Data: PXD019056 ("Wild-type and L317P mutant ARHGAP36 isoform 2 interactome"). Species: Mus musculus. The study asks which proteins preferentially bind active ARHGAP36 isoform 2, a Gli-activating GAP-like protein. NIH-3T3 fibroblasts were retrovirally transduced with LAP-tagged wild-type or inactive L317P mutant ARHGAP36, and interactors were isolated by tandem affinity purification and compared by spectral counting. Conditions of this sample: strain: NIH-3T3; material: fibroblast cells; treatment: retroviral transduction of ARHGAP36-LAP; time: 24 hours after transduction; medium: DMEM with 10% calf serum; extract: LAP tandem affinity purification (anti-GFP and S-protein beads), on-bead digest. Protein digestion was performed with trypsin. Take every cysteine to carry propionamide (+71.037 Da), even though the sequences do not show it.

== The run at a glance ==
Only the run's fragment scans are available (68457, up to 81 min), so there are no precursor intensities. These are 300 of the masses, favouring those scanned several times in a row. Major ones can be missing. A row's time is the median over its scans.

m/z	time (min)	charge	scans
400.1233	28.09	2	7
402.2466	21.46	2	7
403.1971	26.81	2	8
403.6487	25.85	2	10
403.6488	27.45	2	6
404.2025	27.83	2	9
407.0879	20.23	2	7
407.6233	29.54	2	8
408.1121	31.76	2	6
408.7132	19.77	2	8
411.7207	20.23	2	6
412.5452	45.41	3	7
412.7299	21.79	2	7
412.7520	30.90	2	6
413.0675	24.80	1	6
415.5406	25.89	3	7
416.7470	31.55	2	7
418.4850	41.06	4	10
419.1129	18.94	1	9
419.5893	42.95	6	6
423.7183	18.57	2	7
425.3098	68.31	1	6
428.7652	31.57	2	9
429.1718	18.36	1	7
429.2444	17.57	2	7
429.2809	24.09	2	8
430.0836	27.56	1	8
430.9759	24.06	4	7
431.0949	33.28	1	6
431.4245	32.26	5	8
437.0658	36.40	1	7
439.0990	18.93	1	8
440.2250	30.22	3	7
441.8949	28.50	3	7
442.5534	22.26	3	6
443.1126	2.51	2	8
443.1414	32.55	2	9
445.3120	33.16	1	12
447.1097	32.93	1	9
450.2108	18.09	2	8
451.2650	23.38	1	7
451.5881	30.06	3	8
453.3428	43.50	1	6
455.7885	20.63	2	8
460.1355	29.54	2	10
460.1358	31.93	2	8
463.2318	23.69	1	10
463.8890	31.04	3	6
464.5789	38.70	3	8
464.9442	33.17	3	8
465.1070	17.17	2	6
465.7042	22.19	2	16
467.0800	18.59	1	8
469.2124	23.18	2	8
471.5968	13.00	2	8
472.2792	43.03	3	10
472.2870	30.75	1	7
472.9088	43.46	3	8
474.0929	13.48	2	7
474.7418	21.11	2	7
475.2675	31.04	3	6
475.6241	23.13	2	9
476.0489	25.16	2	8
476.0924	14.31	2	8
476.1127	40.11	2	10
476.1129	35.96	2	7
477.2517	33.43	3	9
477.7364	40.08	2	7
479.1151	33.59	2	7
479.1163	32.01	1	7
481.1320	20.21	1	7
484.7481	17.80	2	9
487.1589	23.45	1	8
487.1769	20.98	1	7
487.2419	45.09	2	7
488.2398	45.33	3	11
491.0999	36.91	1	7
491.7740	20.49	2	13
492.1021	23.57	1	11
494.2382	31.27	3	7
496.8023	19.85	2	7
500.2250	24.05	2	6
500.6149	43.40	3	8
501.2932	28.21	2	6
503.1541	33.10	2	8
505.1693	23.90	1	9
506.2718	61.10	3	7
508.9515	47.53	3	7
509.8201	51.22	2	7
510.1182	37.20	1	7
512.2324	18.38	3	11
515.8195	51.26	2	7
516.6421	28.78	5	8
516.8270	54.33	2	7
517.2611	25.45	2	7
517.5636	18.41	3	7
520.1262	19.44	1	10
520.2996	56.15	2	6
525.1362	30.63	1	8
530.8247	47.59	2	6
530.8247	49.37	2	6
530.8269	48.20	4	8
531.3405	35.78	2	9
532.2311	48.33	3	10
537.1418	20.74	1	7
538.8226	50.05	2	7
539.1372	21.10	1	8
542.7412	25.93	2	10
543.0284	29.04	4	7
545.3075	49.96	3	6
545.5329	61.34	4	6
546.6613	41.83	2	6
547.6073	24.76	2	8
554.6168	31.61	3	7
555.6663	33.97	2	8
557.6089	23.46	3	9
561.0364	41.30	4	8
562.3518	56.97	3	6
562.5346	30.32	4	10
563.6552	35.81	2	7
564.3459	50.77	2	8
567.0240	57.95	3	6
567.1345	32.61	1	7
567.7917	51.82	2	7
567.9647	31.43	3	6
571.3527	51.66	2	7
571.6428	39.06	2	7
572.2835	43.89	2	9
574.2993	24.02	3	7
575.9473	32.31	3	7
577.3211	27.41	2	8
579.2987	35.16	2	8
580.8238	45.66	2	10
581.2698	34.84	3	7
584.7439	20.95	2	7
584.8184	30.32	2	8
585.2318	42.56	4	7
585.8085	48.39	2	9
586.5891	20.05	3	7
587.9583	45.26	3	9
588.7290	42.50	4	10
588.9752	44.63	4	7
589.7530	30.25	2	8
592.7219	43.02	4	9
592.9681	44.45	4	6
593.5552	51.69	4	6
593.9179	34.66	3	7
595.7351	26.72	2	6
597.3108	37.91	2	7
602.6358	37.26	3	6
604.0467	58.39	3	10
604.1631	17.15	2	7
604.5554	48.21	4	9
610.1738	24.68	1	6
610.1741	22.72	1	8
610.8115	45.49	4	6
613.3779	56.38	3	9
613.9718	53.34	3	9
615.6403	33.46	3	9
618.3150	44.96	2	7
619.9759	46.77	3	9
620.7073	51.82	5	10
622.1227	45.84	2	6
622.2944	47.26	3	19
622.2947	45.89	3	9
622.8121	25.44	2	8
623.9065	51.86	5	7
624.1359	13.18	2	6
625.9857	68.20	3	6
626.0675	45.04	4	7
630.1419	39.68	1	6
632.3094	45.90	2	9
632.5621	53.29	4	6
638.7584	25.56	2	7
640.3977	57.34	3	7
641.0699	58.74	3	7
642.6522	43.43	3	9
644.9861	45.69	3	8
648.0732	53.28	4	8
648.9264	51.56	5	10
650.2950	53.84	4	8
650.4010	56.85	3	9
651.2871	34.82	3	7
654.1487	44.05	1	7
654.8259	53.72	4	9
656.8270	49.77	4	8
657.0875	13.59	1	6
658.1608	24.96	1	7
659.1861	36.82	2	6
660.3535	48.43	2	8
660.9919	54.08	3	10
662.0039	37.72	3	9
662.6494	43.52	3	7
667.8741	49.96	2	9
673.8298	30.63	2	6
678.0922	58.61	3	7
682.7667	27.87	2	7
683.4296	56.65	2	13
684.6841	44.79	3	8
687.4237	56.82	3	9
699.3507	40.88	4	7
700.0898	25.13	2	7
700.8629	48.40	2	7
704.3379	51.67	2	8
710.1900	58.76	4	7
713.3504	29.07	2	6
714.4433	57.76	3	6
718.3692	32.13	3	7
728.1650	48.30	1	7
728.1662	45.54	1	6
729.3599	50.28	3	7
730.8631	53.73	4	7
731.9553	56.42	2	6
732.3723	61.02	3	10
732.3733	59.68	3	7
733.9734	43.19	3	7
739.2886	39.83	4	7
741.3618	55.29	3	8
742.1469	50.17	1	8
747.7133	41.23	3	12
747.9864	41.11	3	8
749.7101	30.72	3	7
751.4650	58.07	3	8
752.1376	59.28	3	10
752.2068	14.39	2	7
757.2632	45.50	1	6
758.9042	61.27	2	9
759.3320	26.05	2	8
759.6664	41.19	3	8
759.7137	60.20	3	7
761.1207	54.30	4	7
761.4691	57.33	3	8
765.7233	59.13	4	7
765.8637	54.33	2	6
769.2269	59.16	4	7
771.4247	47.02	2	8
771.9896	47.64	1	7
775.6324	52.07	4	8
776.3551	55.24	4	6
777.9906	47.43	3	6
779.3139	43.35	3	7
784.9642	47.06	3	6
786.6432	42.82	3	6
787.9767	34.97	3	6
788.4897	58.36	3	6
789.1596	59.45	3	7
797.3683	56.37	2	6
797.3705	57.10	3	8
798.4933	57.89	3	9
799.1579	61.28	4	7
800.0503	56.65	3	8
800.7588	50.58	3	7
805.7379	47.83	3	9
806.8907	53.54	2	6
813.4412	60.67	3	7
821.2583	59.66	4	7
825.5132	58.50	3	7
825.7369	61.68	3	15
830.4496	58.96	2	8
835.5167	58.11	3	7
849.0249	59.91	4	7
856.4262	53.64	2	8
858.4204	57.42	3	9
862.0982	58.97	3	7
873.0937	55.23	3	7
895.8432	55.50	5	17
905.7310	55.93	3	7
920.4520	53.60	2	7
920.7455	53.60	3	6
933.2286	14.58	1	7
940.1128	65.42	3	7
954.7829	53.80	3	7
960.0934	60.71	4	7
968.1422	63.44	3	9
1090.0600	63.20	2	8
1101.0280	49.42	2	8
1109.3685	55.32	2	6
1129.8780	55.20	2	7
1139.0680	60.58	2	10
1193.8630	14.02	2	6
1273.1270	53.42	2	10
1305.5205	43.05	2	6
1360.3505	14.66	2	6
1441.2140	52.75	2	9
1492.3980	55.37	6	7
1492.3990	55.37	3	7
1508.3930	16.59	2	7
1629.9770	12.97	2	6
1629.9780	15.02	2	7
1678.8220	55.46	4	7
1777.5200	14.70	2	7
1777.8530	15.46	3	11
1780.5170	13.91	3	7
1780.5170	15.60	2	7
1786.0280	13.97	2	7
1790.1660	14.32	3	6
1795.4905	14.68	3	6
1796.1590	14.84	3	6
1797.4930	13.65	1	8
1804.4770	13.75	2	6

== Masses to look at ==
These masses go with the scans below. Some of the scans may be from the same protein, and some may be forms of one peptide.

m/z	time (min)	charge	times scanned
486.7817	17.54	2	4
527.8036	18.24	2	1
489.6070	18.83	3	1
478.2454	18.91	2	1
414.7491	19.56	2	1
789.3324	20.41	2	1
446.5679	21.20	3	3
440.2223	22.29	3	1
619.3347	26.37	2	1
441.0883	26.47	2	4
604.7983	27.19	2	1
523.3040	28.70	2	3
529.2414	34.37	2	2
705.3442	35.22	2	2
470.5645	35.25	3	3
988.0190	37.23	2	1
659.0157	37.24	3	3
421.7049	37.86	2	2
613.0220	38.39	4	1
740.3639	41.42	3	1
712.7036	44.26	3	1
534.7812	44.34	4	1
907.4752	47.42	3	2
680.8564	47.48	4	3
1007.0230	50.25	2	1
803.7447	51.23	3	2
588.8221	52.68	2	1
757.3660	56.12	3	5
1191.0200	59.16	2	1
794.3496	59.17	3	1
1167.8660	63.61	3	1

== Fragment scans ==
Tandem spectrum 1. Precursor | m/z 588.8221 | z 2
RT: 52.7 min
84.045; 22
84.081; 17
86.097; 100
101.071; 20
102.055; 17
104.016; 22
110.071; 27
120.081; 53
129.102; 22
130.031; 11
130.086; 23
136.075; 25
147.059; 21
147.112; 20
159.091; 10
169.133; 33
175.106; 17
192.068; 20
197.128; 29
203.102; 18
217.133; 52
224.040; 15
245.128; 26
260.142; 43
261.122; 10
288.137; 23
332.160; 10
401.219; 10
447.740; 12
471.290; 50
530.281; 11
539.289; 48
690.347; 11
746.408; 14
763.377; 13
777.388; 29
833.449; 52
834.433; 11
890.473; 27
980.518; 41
Peak annotations: 84.05 -> immonium Q-NH3, 84.08 -> immonium K-NH3, 86.10 -> immonium L/I, 101.07 -> immonium Q, 120.08 -> immonium F, 129.10 -> y1-H2O, 130.09 -> y1-NH3, 147.11 -> y1, 169.13 -> a2, 197.13 -> b2, 217.13 -> PF-CO internal, 245.13 -> PF internal, 332.16 -> PFS internal, 471.29 -> y4, 530.28 -> y9-H2O(2+), 539.29 -> y9(2+), 833.45 -> y7, 980.52 -> y8
Top hit: VPFSFQPNLK (prob. 99%)

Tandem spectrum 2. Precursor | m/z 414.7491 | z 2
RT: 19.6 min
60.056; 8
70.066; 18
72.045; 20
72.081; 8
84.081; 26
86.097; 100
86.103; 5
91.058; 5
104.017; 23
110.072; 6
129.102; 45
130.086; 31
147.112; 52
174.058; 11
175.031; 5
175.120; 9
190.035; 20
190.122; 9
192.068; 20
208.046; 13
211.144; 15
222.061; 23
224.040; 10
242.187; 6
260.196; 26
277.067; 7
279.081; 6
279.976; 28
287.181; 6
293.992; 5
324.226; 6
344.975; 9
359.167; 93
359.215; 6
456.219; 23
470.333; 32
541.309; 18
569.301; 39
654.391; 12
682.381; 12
Peak annotations: 70.07 -> immonium P, 84.08 -> immonium K-NH3, 86.10 -> immonium L/I, 129.10 -> y1-H2O, 130.09 -> y1-NH3, 147.11 -> y1, 211.14 -> PL internal, 242.19 -> y2-H2O, 260.20 -> y2, 324.23 -> PLL internal, 359.17 -> b3, 456.22 -> b4, 470.33 -> y4, 541.31 -> a5, 569.30 -> b5, 654.39 -> a6, 682.38 -> b6
Top hit: RSDPLLK (prob. 90%)

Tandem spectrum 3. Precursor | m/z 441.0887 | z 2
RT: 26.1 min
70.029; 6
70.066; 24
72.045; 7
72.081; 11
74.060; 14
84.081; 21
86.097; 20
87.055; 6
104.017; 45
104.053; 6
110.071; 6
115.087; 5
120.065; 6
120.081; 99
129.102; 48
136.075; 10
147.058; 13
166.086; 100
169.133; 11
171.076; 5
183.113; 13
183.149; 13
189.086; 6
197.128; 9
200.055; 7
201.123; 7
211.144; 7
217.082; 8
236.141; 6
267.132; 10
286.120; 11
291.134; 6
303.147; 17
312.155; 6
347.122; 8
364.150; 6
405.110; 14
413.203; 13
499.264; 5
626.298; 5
Peak annotations: nothing assigned
Top hit: no peptide assigned

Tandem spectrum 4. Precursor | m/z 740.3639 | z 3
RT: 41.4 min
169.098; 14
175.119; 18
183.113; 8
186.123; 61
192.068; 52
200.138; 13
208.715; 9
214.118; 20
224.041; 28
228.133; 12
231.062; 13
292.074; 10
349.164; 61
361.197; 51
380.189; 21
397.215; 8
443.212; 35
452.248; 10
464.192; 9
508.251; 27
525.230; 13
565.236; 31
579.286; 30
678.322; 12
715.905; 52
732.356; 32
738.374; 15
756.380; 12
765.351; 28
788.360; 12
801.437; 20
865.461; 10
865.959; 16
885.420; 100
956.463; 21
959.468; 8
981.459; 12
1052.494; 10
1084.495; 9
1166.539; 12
Peak annotations: 175.12 -> y1, 200.14 -> a2, 228.13 -> b2, 361.20 -> y2, 380.19 -> PPGQ internal, 443.21 -> y7(2+), 452.25 -> b5-NH3, 508.25 -> PPGQQ internal, 525.23 -> PPNTD internal, 579.29 -> PPGQQA internal, 732.36 -> y13(2+), 738.37 -> b8-H2O, 756.38 -> b8, 788.36 -> y6, 885.42 -> y7, 956.46 -> y8
Top hit: QVLGAESAPPGQQAPPNTDWR (prob. 90%)

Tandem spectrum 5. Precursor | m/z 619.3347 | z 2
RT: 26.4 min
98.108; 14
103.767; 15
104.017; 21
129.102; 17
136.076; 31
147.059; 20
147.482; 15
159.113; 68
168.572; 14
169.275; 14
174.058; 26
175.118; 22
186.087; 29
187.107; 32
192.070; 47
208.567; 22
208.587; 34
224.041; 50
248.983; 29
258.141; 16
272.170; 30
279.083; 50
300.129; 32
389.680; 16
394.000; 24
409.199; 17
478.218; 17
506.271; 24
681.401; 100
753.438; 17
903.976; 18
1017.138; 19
Peak annotations: 159.11 -> a2, 175.12 -> y1, 187.11 -> b2, 258.14 -> b3, 272.17 -> y2, 300.13 -> ANN internal, 681.40 -> y6
Top hit: SVANNAPQALPR (prob. 90%)

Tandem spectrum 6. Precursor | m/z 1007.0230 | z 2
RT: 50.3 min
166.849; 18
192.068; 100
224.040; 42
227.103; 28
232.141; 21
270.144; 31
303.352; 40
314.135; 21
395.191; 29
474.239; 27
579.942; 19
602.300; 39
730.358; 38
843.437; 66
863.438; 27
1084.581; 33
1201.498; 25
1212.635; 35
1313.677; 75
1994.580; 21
Peak annotations: 227.10 -> PE internal, 232.14 -> y2, 270.14 -> b3-H2O, 314.14 -> PES internal, 474.24 -> y4, 602.30 -> y5, 730.36 -> y6, 843.44 -> y7, 863.44 -> y15(2+), 1084.58 -> y9, 1212.64 -> y10, 1313.68 -> y11
Top hit: STVPESVTQQILQQNQGR (prob. 99%)

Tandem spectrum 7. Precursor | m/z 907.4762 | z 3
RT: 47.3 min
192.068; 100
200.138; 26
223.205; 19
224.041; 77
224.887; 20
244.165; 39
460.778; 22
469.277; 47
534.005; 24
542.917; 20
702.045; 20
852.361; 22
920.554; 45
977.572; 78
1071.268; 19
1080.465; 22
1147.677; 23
Peak annotations: 200.14 -> b2, 244.17 -> y2, 460.78 -> y8(2+), 469.28 -> y4, 920.55 -> y8, 977.57 -> y9, 1147.68 -> y11
Top hit: AKEDKDLDSQVSQEGLGPLLQPQPK (prob. 90%)

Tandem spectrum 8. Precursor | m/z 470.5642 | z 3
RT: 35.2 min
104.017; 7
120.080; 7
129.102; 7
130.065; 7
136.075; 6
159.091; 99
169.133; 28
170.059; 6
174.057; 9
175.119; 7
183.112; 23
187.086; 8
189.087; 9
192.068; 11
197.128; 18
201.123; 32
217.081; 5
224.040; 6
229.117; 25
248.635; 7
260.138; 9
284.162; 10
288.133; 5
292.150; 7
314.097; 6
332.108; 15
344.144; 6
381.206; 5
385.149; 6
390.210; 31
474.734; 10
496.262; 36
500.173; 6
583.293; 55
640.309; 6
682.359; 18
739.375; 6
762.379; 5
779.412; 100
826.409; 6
Peak annotations: 159.09 -> immonium W, 169.13 -> PV-CO internal, 175.12 -> y1, 189.09 -> DT-CO internal, 197.13 -> PV internal, 201.12 -> a2, 217.08 -> DT internal, 229.12 -> b2, 248.64 -> y4(2+), 260.14 -> TW-CO internal, 288.13 -> TW internal, 292.15 -> y5(2+), 314.10 -> DDT-H2O internal, 332.11 -> DDT internal, 344.14 -> b3, 390.21 -> y7(2+), 474.73 -> y8-NH3(2+), 496.26 -> y4, 583.29 -> y5, 682.36 -> y6, 762.38 -> y7-NH3, 779.41 -> y7
Top hit: LDDTWPVSPHSR (prob. 99%)

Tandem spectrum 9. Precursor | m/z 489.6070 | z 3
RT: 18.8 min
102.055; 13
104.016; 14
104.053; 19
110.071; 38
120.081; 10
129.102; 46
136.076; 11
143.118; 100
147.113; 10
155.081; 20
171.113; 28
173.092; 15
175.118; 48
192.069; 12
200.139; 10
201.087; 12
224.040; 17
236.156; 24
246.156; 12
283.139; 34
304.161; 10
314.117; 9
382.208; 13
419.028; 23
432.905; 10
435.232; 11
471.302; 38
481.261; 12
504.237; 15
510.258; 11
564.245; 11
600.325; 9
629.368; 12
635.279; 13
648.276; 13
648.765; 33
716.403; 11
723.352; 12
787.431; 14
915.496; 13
Peak annotations: 143.12 -> a2, 171.11 -> b2, 175.12 -> y1, 236.16 -> y4(2+), 283.14 -> PGQ internal, 382.21 -> VPGQ internal, 432.91 -> y13(3+), 435.23 -> b5-H2O, 471.30 -> y4, 600.33 -> y12(2+), 629.37 -> y6, 716.40 -> y7, 787.43 -> y8, 915.50 -> y9
Top hit: AVPGQVQASGTPAKR (prob. 99%)

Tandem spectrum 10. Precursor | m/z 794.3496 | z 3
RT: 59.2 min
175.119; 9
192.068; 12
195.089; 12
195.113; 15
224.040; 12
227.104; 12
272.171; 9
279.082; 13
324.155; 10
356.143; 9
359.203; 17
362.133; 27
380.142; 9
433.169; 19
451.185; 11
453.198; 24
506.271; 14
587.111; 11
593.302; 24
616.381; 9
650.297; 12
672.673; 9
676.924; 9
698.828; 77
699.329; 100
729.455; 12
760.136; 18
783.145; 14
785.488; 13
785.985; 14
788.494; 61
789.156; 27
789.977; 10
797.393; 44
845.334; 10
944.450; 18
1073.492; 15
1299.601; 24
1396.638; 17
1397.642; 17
Peak annotations: 175.12 -> y1, 195.11 -> PP internal, 227.10 -> PE internal, 272.17 -> y2, 324.16 -> PPE internal, 356.14 -> PEE internal, 359.20 -> y3, 362.13 -> b3-H2O, 380.14 -> b3, 433.17 -> b4-H2O, 451.19 -> b4, 453.20 -> PPEE internal, 506.27 -> y4, 593.30 -> y5, 650.30 -> y11(2+), 698.83 -> y12(2+), 699.33 -> y12(2+) M+1, 797.39 -> y7, 944.45 -> y8, 1073.49 -> y9, 1299.60 -> y11, 1396.64 -> y12, 1397.64 -> y12 M+1
Top hit: ESYAFDGSQPPEEFGFSFSPR (prob. 99%)

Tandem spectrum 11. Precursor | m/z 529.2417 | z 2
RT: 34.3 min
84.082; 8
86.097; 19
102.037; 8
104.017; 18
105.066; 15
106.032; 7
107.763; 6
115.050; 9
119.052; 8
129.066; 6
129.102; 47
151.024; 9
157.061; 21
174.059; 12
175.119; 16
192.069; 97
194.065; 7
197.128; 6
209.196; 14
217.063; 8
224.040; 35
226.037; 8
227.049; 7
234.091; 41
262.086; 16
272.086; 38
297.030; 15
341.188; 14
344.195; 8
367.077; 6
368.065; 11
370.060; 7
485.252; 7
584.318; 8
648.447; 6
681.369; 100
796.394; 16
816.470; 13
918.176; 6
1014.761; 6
Peak annotations: 175.12 -> y1, 234.09 -> a2, 262.09 -> b2, 341.19 -> y5(2+), 344.20 -> PVF internal, 485.25 -> y3, 584.32 -> y4, 681.37 -> y5, 796.39 -> y6
Top hit: SCDPVFYR (prob. 99%)

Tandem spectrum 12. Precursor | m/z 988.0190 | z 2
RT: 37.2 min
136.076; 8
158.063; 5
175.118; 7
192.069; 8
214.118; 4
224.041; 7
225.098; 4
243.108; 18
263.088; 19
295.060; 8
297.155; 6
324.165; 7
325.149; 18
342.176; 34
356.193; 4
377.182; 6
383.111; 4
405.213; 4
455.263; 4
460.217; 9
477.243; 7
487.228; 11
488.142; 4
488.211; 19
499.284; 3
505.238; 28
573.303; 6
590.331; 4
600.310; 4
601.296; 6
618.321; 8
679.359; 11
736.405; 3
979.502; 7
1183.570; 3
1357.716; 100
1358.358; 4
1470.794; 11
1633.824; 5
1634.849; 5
Peak annotations: 136.08 -> immonium Y, 175.12 -> y1, 214.12 -> NV internal, 225.10 -> b2-H2O, 243.11 -> b2, 324.17 -> b3-H2O, 325.15 -> b3-NH3, 342.18 -> b3, 377.18 -> NVY internal, 477.24 -> a4, 487.23 -> b4-H2O, 488.21 -> b4-NH3, 505.24 -> b4, 590.33 -> a5, 600.31 -> b5-H2O, 601.30 -> b5-NH3, 618.32 -> b5, 679.36 -> y14(2+), 979.50 -> precursor-NH3(2+), 1357.72 -> y14, 1470.79 -> y15
Top hit: QNVYIPGSNATLTNAAGKR (prob. 90%)

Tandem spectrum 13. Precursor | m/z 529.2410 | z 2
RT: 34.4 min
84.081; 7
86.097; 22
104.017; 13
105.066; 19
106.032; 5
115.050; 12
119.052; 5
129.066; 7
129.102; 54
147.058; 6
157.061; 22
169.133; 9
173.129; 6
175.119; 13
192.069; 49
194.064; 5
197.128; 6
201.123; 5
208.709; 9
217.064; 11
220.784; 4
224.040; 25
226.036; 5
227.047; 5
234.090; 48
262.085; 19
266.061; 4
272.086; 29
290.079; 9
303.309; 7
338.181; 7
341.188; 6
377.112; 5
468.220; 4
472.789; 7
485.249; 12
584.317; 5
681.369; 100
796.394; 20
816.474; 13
Same precursor as scan 11 and at about the same time. The peaks in common include that scan's b2, y1, y3, y4, y5, y5(2+) and y6.
Peak annotations: 175.12 -> y1, 234.09 -> a2, 262.09 -> b2, 338.18 -> y2, 341.19 -> y5(2+), 377.11 -> b3, 468.22 -> y3-NH3, 485.25 -> y3, 584.32 -> y4, 681.37 -> y5, 796.39 -> y6
Top hit: SCDPVFYR (prob. 99%)

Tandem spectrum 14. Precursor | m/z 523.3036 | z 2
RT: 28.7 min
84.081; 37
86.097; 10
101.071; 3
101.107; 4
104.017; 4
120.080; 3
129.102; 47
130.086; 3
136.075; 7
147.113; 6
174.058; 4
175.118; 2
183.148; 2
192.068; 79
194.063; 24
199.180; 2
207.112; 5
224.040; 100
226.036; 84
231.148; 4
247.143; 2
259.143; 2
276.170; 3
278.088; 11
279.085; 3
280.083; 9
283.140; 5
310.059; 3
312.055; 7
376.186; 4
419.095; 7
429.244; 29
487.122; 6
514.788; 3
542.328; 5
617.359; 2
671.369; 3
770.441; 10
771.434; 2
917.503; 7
Peak annotations: 84.08 -> immonium K-NH3, 86.10 -> immonium L/I, 101.07 -> immonium Q, 101.11 -> a1, 120.08 -> immonium F, 129.10 -> y1-H2O, 130.09 -> y1-NH3, 147.11 -> y1, 259.14 -> b2-NH3, 276.17 -> b2, 429.24 -> y4, 514.79 -> precursor-NH3(2+), 542.33 -> y5, 617.36 -> b5, 671.37 -> y6, 770.44 -> y7, 771.43 -> b7, 917.50 -> y8
Top hit: KFVEIPGQK (prob. 99%)

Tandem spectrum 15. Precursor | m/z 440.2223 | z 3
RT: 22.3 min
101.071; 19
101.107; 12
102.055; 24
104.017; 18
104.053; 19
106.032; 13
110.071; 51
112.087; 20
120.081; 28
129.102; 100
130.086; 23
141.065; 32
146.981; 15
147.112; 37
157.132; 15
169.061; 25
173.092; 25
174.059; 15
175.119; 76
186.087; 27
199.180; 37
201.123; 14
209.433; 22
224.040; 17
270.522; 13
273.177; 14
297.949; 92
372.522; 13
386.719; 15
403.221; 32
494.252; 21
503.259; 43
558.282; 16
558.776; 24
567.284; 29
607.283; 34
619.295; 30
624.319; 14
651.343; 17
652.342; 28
Peak annotations: 101.07 -> immonium Q, 102.06 -> immonium E, 104.05 -> immonium M, 112.09 -> immonium R-NH3, 169.06 -> b2-NH3, 175.12 -> y1, 186.09 -> b2, 273.18 -> y4(2+), 403.22 -> y6(2+), 494.25 -> y8-H2O(2+), 503.26 -> y8(2+), 558.28 -> y9-H2O(2+), 558.78 -> y9-NH3(2+), 567.28 -> y9(2+), 624.32 -> y10(2+)
Top hit: ANQEAMETLRR (prob. 99%)

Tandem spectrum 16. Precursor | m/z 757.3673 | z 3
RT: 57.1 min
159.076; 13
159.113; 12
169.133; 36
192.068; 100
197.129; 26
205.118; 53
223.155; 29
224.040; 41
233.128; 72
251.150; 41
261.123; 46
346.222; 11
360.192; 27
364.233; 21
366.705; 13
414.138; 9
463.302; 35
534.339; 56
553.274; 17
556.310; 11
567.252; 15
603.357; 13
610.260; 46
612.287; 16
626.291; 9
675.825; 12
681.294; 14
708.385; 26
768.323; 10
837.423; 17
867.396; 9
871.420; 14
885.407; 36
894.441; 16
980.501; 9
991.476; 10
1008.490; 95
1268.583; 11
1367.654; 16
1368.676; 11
Peak annotations: 837.42 -> y7, 894.44 -> y8, 980.50 -> y19(2+)
Top hit: M(+15.99)YNGIGLPTP(+15.99)RGSGTNGYVQR (prob. 15%) / M(+15.99)YNGIGLP(+15.99)TPRGSGTNGYVQR (prob. 15%)
Localization is not certain.

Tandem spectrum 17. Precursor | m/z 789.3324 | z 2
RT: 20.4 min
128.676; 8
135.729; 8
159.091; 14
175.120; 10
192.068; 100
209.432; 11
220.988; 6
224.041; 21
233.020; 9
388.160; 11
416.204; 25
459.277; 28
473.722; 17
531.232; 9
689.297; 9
Peak annotations: 159.09 -> immonium W, 175.12 -> y1, 388.16 -> b3, 416.20 -> y6(2+), 459.28 -> y3, 473.72 -> y7(2+), 531.23 -> y8(2+)
Top hit: SNWEDDEQDRQR (prob. 99%)

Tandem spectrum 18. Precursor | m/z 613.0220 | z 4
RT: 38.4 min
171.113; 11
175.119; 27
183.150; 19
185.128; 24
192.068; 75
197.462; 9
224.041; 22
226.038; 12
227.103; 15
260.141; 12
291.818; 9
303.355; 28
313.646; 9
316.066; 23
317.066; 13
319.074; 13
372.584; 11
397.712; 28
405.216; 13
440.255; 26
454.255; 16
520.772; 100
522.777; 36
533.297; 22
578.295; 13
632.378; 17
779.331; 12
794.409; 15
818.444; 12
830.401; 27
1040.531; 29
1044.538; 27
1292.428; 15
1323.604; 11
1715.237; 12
Peak annotations: 171.11 -> b2, 175.12 -> y1, 405.22 -> y3, 522.78 -> y8(2+), 533.30 -> y4, 578.30 -> y9-H2O(2+), 632.38 -> y5, 779.33 -> y20(3+), 818.44 -> y6, 1044.54 -> y8
Top hit: IGDMYSHDGNADEPEWVKTER (prob. 90%)

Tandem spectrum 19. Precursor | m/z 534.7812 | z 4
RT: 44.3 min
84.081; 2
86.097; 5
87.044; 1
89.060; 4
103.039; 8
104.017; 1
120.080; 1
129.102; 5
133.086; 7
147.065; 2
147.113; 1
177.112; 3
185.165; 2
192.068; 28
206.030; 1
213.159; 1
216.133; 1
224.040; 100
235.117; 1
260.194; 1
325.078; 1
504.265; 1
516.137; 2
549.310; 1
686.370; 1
Peak annotations: 84.08 -> immonium K-NH3, 86.10 -> immonium L/I, 120.08 -> immonium F, 129.10 -> y1-H2O, 147.11 -> y1, 185.17 -> a2, 213.16 -> b2, 260.19 -> y2, 504.27 -> y4, 686.37 -> y6-H2O
Top hit: IVSKIDDDKDGFVTVDELK (prob. 60%)

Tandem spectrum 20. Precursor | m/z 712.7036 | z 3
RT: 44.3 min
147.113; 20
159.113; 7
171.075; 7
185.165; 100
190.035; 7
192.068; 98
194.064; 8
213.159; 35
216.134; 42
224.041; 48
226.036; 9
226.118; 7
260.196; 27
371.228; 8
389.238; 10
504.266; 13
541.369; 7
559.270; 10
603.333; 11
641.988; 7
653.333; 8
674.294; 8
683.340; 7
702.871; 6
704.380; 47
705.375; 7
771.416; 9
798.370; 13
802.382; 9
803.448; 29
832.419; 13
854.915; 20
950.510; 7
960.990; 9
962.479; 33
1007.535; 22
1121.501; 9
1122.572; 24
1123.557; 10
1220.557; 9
Peak annotations: 147.11 -> y1, 185.17 -> a2, 213.16 -> b2, 216.13 -> SK internal, 260.20 -> y2, 371.23 -> y3-H2O, 389.24 -> y3, 504.27 -> y4, 541.37 -> b5, 603.33 -> y5, 641.99 -> y17(3+), 683.34 -> y12(2+), 704.38 -> y6, 771.42 -> b7, 798.37 -> y14(2+), 803.45 -> y7, 854.92 -> y15(2+), 950.51 -> y8, 962.48 -> y17(2+), 1007.54 -> y9, 1122.57 -> y10
Top hit: IVSKIDDDKDGFVTVDELK (prob. 99%)

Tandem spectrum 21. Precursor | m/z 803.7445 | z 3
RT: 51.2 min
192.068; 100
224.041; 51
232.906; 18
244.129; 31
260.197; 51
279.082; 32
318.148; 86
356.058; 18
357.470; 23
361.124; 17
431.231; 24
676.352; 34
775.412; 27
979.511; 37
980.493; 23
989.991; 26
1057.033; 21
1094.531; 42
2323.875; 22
Peak annotations: 244.13 -> DK internal, 260.20 -> y2, 318.15 -> b3, 431.23 -> b4, 676.35 -> y6, 775.41 -> y7, 979.51 -> y9, 989.99 -> y18(2+), 1094.53 -> y10
Top hit: LGM(+15.99)IVDKIDADKDGFVTEGELK (prob. 90%)

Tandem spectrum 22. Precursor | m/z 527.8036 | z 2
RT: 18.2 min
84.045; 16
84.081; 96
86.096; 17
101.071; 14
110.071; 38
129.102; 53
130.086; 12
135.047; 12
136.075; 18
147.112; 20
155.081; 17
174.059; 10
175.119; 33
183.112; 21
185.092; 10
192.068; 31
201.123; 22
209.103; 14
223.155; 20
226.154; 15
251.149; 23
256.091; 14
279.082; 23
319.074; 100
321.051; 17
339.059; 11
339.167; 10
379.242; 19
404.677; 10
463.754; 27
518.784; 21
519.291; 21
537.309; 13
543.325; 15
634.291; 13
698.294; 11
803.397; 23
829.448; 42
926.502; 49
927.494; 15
Peak annotations: 84.08 -> immonium K-NH3, 86.10 -> immonium L/I, 175.12 -> y1, 226.15 -> b2, 463.75 -> y10(2+), 519.29 -> precursor-NH3(2+), 543.33 -> y5, 829.45 -> y9, 926.50 -> y10
Top hit: KPGAASPLASR (prob. 90%)

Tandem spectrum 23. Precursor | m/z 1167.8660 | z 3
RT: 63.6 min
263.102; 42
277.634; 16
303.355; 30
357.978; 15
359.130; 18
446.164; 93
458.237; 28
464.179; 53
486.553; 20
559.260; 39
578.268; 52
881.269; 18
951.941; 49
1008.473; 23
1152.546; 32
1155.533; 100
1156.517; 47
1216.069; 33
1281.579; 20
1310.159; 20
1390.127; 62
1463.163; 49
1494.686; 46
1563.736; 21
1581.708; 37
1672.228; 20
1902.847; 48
Peak annotations: 263.10 -> b2, 359.13 -> b3-H2O, 446.16 -> b4-H2O, 458.24 -> y4, 464.18 -> b4, 559.26 -> b5-H2O, 578.27 -> y11(2+), 951.94 -> y18(2+), 1008.47 -> y19(2+), 1155.53 -> y11, 1216.07 -> y23(2+), 1281.58 -> y24(2+), 1463.16 -> y27(2+), 1494.69 -> y14, 1563.74 -> y15-H2O, 1581.71 -> y15, 1902.85 -> y18
Top hit: DFNSIFSEMGAWTLPSHSPELPGPESETPGER (prob. 90%)

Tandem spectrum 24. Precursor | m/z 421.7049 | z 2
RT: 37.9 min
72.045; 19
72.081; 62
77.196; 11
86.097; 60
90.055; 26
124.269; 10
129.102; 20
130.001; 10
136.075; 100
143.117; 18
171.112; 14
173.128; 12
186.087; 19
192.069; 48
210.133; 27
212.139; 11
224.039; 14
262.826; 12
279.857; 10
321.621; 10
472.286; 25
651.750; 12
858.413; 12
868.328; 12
Peak annotations: 72.05 -> y1-H2O, 86.10 -> immonium L/I, 90.06 -> y1, 136.08 -> immonium Y, 186.09 -> b2
Top hit: ANLQYYA (prob. 80%)

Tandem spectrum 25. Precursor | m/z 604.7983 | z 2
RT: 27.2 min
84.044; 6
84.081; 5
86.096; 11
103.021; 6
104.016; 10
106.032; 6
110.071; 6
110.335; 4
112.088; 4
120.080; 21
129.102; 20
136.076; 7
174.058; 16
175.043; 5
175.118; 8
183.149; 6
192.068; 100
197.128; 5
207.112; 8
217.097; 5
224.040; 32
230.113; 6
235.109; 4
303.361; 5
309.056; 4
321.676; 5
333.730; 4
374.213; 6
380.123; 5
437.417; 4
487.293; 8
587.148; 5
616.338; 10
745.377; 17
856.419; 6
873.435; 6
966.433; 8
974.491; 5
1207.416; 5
Peak annotations: 84.04 -> immonium E-H2O, 86.10 -> immonium L/I, 112.09 -> immonium R-NH3, 120.08 -> immonium F, 175.12 -> y1, 207.11 -> a2, 217.10 -> b2-H2O, 235.11 -> b2, 374.21 -> y3, 487.29 -> y4, 616.34 -> y5, 745.38 -> y6, 856.42 -> y7-NH3, 873.44 -> y7, 974.49 -> y8
Top hit: FSTQEELQAR (prob. 99%)

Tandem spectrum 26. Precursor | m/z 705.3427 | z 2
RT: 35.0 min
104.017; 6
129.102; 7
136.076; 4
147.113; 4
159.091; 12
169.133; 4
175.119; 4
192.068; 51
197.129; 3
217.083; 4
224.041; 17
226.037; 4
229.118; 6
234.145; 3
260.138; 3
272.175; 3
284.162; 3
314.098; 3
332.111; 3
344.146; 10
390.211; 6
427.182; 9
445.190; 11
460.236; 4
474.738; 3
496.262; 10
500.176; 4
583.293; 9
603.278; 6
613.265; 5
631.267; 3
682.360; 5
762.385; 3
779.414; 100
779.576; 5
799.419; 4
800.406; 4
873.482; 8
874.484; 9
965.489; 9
The same neutral mass as scan 8, in a different charge state and at about the same time. Recurring here: scan 8's b2, b3, y1, y4, y5, y6, y7 and y7(2+).
Peak annotations: 159.09 -> immonium W, 169.13 -> PV-CO internal, 175.12 -> y1, 197.13 -> PV internal, 217.08 -> DT internal, 229.12 -> b2, 284.16 -> PVS internal, 314.10 -> DDT-H2O internal, 332.11 -> DDT internal, 344.15 -> b3, 390.21 -> y7(2+), 427.18 -> b4-H2O, 445.19 -> b4, 474.74 -> y8-NH3(2+), 496.26 -> y4, 583.29 -> y5, 603.28 -> a5, 613.27 -> b5-H2O, 631.27 -> b5, 682.36 -> y6, 762.39 -> y7-NH3, 779.41 -> y7, 965.49 -> y8
Top hit: LDDTWPVSPHSR (prob. 99%)

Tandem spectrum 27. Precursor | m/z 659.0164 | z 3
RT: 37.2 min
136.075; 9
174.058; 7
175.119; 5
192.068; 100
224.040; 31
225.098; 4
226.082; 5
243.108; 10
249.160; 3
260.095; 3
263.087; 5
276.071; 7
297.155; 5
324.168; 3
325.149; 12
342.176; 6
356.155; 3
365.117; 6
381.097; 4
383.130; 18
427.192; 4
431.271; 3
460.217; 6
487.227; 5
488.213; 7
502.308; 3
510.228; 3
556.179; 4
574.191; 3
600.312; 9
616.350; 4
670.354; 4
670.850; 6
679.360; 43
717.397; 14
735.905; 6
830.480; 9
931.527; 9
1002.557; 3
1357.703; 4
Same neutral mass as scan 12, in a different charge state and at about the same time. The peaks in common include that scan's b2, b3, y1, y14 and y14(2+).
Peak annotations: 136.08 -> immonium Y, 175.12 -> y1, 225.10 -> b2-H2O, 226.08 -> b2-NH3, 243.11 -> b2, 324.17 -> b3-H2O, 325.15 -> b3-NH3, 342.18 -> b3, 356.16 -> PGSN internal, 427.19 -> PGSNA internal, 431.27 -> y4, 487.23 -> b4-H2O, 488.21 -> b4-NH3, 502.31 -> y5, 600.31 -> b5-H2O, 616.35 -> y6, 670.35 -> y14-H2O(2+), 670.85 -> y14-NH3(2+), 679.36 -> y14(2+), 717.40 -> y7, 735.91 -> y15(2+), 830.48 -> y8, 931.53 -> y9, 1002.56 -> y10, 1357.70 -> y14
Top hit: QNVYIPGSNATLTNAAGKR (prob. 99%)

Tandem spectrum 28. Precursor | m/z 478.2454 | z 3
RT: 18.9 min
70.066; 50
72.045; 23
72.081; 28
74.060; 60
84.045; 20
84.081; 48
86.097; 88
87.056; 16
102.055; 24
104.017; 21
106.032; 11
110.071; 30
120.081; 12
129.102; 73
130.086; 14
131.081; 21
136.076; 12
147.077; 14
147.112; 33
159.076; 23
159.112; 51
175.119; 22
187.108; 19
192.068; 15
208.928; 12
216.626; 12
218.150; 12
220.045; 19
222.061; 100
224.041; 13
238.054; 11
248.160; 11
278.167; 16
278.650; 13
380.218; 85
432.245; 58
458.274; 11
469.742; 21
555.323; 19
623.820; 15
Peak annotations: 70.07 -> immonium P, 74.06 -> y1(2+), 84.05 -> immonium E-H2O, 84.08 -> immonium K-NH3, 86.10 -> immonium L/I, 87.06 -> immonium N, 102.06 -> immonium E, 129.10 -> y1-H2O, 130.09 -> y1-NH3, 131.08 -> a2, 147.11 -> y1, 159.08 -> b2, 216.63 -> y4(2+), 248.16 -> y2, 432.25 -> y4
Top hit: TGNSEKEAALPSTK (prob. 90%)

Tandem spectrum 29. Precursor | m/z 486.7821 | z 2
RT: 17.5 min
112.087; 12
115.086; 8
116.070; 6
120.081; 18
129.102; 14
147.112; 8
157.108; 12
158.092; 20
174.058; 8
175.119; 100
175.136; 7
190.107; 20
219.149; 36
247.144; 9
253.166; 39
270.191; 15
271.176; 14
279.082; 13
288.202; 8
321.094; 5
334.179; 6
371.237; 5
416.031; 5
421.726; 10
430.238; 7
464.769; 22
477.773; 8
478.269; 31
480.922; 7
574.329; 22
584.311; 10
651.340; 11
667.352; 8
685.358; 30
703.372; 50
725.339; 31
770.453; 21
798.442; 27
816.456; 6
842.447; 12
Peak annotations: 112.09 -> immonium R-NH3, 157.11 -> y1-H2O, 158.09 -> y1-NH3, 175.12 -> y1, 253.17 -> b2-NH3, 270.19 -> b2, 271.18 -> y2-NH3, 288.20 -> y2, 334.18 -> b6-H2O(2+), 371.24 -> a3, 421.73 -> y7-NH3(2+), 430.24 -> y7(2+), 477.77 -> precursor-H2O(2+), 478.27 -> precursor-NH3(2+), 574.33 -> y5, 584.31 -> b5, 667.35 -> b6-H2O, 685.36 -> b6, 703.37 -> y6, 770.45 -> a7, 798.44 -> b7, 842.45 -> y7-NH3
Top hit: LREGQTLR (prob. 99%)

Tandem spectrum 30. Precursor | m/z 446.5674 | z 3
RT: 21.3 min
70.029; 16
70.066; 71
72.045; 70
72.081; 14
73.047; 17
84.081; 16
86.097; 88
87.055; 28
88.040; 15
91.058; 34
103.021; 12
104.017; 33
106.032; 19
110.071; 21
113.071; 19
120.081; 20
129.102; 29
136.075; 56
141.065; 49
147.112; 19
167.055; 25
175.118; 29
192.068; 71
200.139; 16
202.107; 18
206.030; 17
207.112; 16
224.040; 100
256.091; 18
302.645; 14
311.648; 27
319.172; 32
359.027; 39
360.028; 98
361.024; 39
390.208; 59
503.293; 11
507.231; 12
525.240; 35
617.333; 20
Peak annotations: 70.07 -> immonium P, 72.08 -> immonium V, 86.10 -> immonium L/I, 87.06 -> immonium N, 110.07 -> immonium H, 141.07 -> b2-H2O, 175.12 -> y1, 302.65 -> b7-H2O(2+), 311.65 -> b7(2+), 319.17 -> y3, 390.21 -> y4, 503.29 -> y5, 507.23 -> b6-H2O, 525.24 -> b6, 617.33 -> y6
Top hit: SAHGTAPVNIAGSR (prob. 99%)

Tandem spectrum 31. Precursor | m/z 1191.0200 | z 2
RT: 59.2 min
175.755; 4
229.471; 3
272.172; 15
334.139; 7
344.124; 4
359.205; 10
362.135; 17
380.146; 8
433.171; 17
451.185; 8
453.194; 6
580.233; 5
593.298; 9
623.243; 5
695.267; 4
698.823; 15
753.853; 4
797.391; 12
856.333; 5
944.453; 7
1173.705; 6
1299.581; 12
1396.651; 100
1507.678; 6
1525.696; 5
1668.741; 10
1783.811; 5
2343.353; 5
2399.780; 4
The same neutral mass as scan 10, at another charge and at about the same time. Shared peaks include that scan's y2, y3, y5, y7, y8, y11, y12 and y12(2+).
Peak annotations: 272.17 -> y2, 334.14 -> AFD internal, 359.21 -> y3, 362.14 -> b3-H2O, 380.15 -> b3, 433.17 -> b4-H2O, 451.19 -> b4, 453.19 -> PPEE internal, 580.23 -> b5-H2O, 593.30 -> y5, 695.27 -> b6-H2O, 698.82 -> y12(2+), 753.85 -> y13-H2O(2+), 797.39 -> y7, 944.45 -> y8, 1299.58 -> y11, 1396.65 -> y12, 1507.68 -> y13-NH3, 1668.74 -> y15, 1783.81 -> y16
Top hit: ESYAFDGSQPPEEFGFSFSPR (prob. 99%)

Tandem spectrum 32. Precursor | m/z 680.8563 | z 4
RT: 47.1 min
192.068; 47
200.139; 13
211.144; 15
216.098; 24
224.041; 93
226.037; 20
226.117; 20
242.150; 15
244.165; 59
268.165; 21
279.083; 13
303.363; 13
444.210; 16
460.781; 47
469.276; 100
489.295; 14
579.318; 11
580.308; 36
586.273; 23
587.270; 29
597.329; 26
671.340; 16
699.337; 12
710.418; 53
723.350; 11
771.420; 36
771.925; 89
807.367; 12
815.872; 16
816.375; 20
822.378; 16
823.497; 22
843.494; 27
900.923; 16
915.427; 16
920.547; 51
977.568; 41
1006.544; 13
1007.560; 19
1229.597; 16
Same neutral mass as scan 7, at another charge and at about the same time. Recurring here: that scan's b2, y2, y4, y8, y8(2+) and y9.
Peak annotations: 200.14 -> b2, 211.14 -> PL internal, 216.10 -> SQ internal, 226.12 -> QP internal, 242.15 -> LQ internal, 244.17 -> y2, 268.17 -> LGP internal, 444.21 -> b4, 460.78 -> y8(2+), 469.28 -> y4, 489.30 -> y9(2+), 580.31 -> y5-NH3, 597.33 -> y5, 710.42 -> y6, 807.37 -> b15-NH3(2+), 815.87 -> b15(2+), 816.38 -> b15(2+) M+1, 823.50 -> y7, 900.92 -> b17(2+), 915.43 -> b8, 920.55 -> y8, 977.57 -> y9, 1229.60 -> b11
Top hit: AKEDKDLDSQVSQEGLGPLLQPQPK (prob. 99%)

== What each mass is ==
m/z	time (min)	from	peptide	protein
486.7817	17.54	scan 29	LREGQTLR	Hax1
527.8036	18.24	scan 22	KPGAASPLASR	Pcdhgc3
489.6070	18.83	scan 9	AVPGQVQASGTPAKR	Rps19bp1
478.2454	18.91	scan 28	TGNSEKEAALPSTK	Fip1l1
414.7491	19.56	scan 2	RSDPLLK	Pcdhgc3
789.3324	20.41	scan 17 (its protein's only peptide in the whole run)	SNWEDDEQDRQR	Dnajb6 (rests on one peptide)
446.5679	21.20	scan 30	SAHGTAPVNIAGSR	Srrm2
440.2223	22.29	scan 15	ANQEAMETLRR	Pard3
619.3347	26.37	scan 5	SVANNAPQALPR	Pard3
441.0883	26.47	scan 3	no label	-
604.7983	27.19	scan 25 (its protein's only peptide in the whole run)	FSTQEELQAR	Nrg1 (rests on one peptide)
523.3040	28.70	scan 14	KFVEIPGQK	Ssb
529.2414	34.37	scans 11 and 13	SCDPVFYR	Pcdhgc3
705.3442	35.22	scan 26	LDDTWPVSPHSR	Hax1
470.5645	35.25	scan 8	LDDTWPVSPHSR	Hax1
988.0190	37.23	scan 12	QNVYIPGSNATLTNAAGKR	Pcdhgc3
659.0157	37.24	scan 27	QNVYIPGSNATLTNAAGKR	Pcdhgc3
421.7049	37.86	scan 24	ANLQYYA (uncertain)	Psmc3, if the peptide is right
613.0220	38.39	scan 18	IGDMYSHDGNADEPEWVKTER	Calu
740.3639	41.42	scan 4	QVLGAESAPPGQQAPPNTDWR	Pcdhgc3
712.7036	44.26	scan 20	IVSKIDDDKDGFVTVDELK	Calu
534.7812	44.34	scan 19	IVSKIDDDKDGFVTVDELK (uncertain)	Calu, if the peptide is right
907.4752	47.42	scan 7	AKEDKDLDSQVSQEGLGPLLQPQPK	Hax1
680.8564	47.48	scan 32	AKEDKDLDSQVSQEGLGPLLQPQPK	Hax1
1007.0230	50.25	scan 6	STVPESVTQQILQQNQGR	Rps19bp1
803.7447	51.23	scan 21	LGM(+15.99)IVDKIDADKDGFVTEGELK	a variant or close relative of Calu
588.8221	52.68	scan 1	VPFSFQPNLK	Farp2
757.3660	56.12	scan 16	M(+15.99)YNGIGLPTP(+15.99)RGSGTNGYVQR (only a guess)	Srrm2, if the peptide is right
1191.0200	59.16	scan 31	ESYAFDGSQPPEEFGFSFSPR	Hax1
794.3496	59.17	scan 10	ESYAFDGSQPPEEFGFSFSPR	Hax1
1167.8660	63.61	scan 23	DFNSIFSEMGAWTLPSHSPELPGPESETPGER	Hax1

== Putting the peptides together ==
- Scans 2, 4, 11, 12, 13, 22 and 27: 5 peptides of Protocadherin gamma-C3 (Pcdhgc3, Q91XX1). These scans cover residues 768-785, 791-819 and 895-913 of its 934 residues.
- Scans 5 and 15: 2 peptides of Partitioning defective 3 homolog (Pard3, Q99NH2). These scans cover residues 393-404 and 654-664 of its 1333 residues.
- Scans 6 and 9: 2 peptides of Active regulator of SIRT1 (Rps19bp1, Q8C6B9). These scans cover residues 21-35 and 86-103 of its 143 residues.
- Scans 7, 8, 10, 23, 26, 29, 31 and 32: 5 peptides of HCLS1-associated protein X-1 (Hax1, O35387). These scans cover residues 51-71, 88-127 and 170-206 of its 280 residues.
- Scans 18, 20 and 21: 3 peptides of Calumenin (Calu, O35887) or of its close relatives. Scan 19 may belong here too.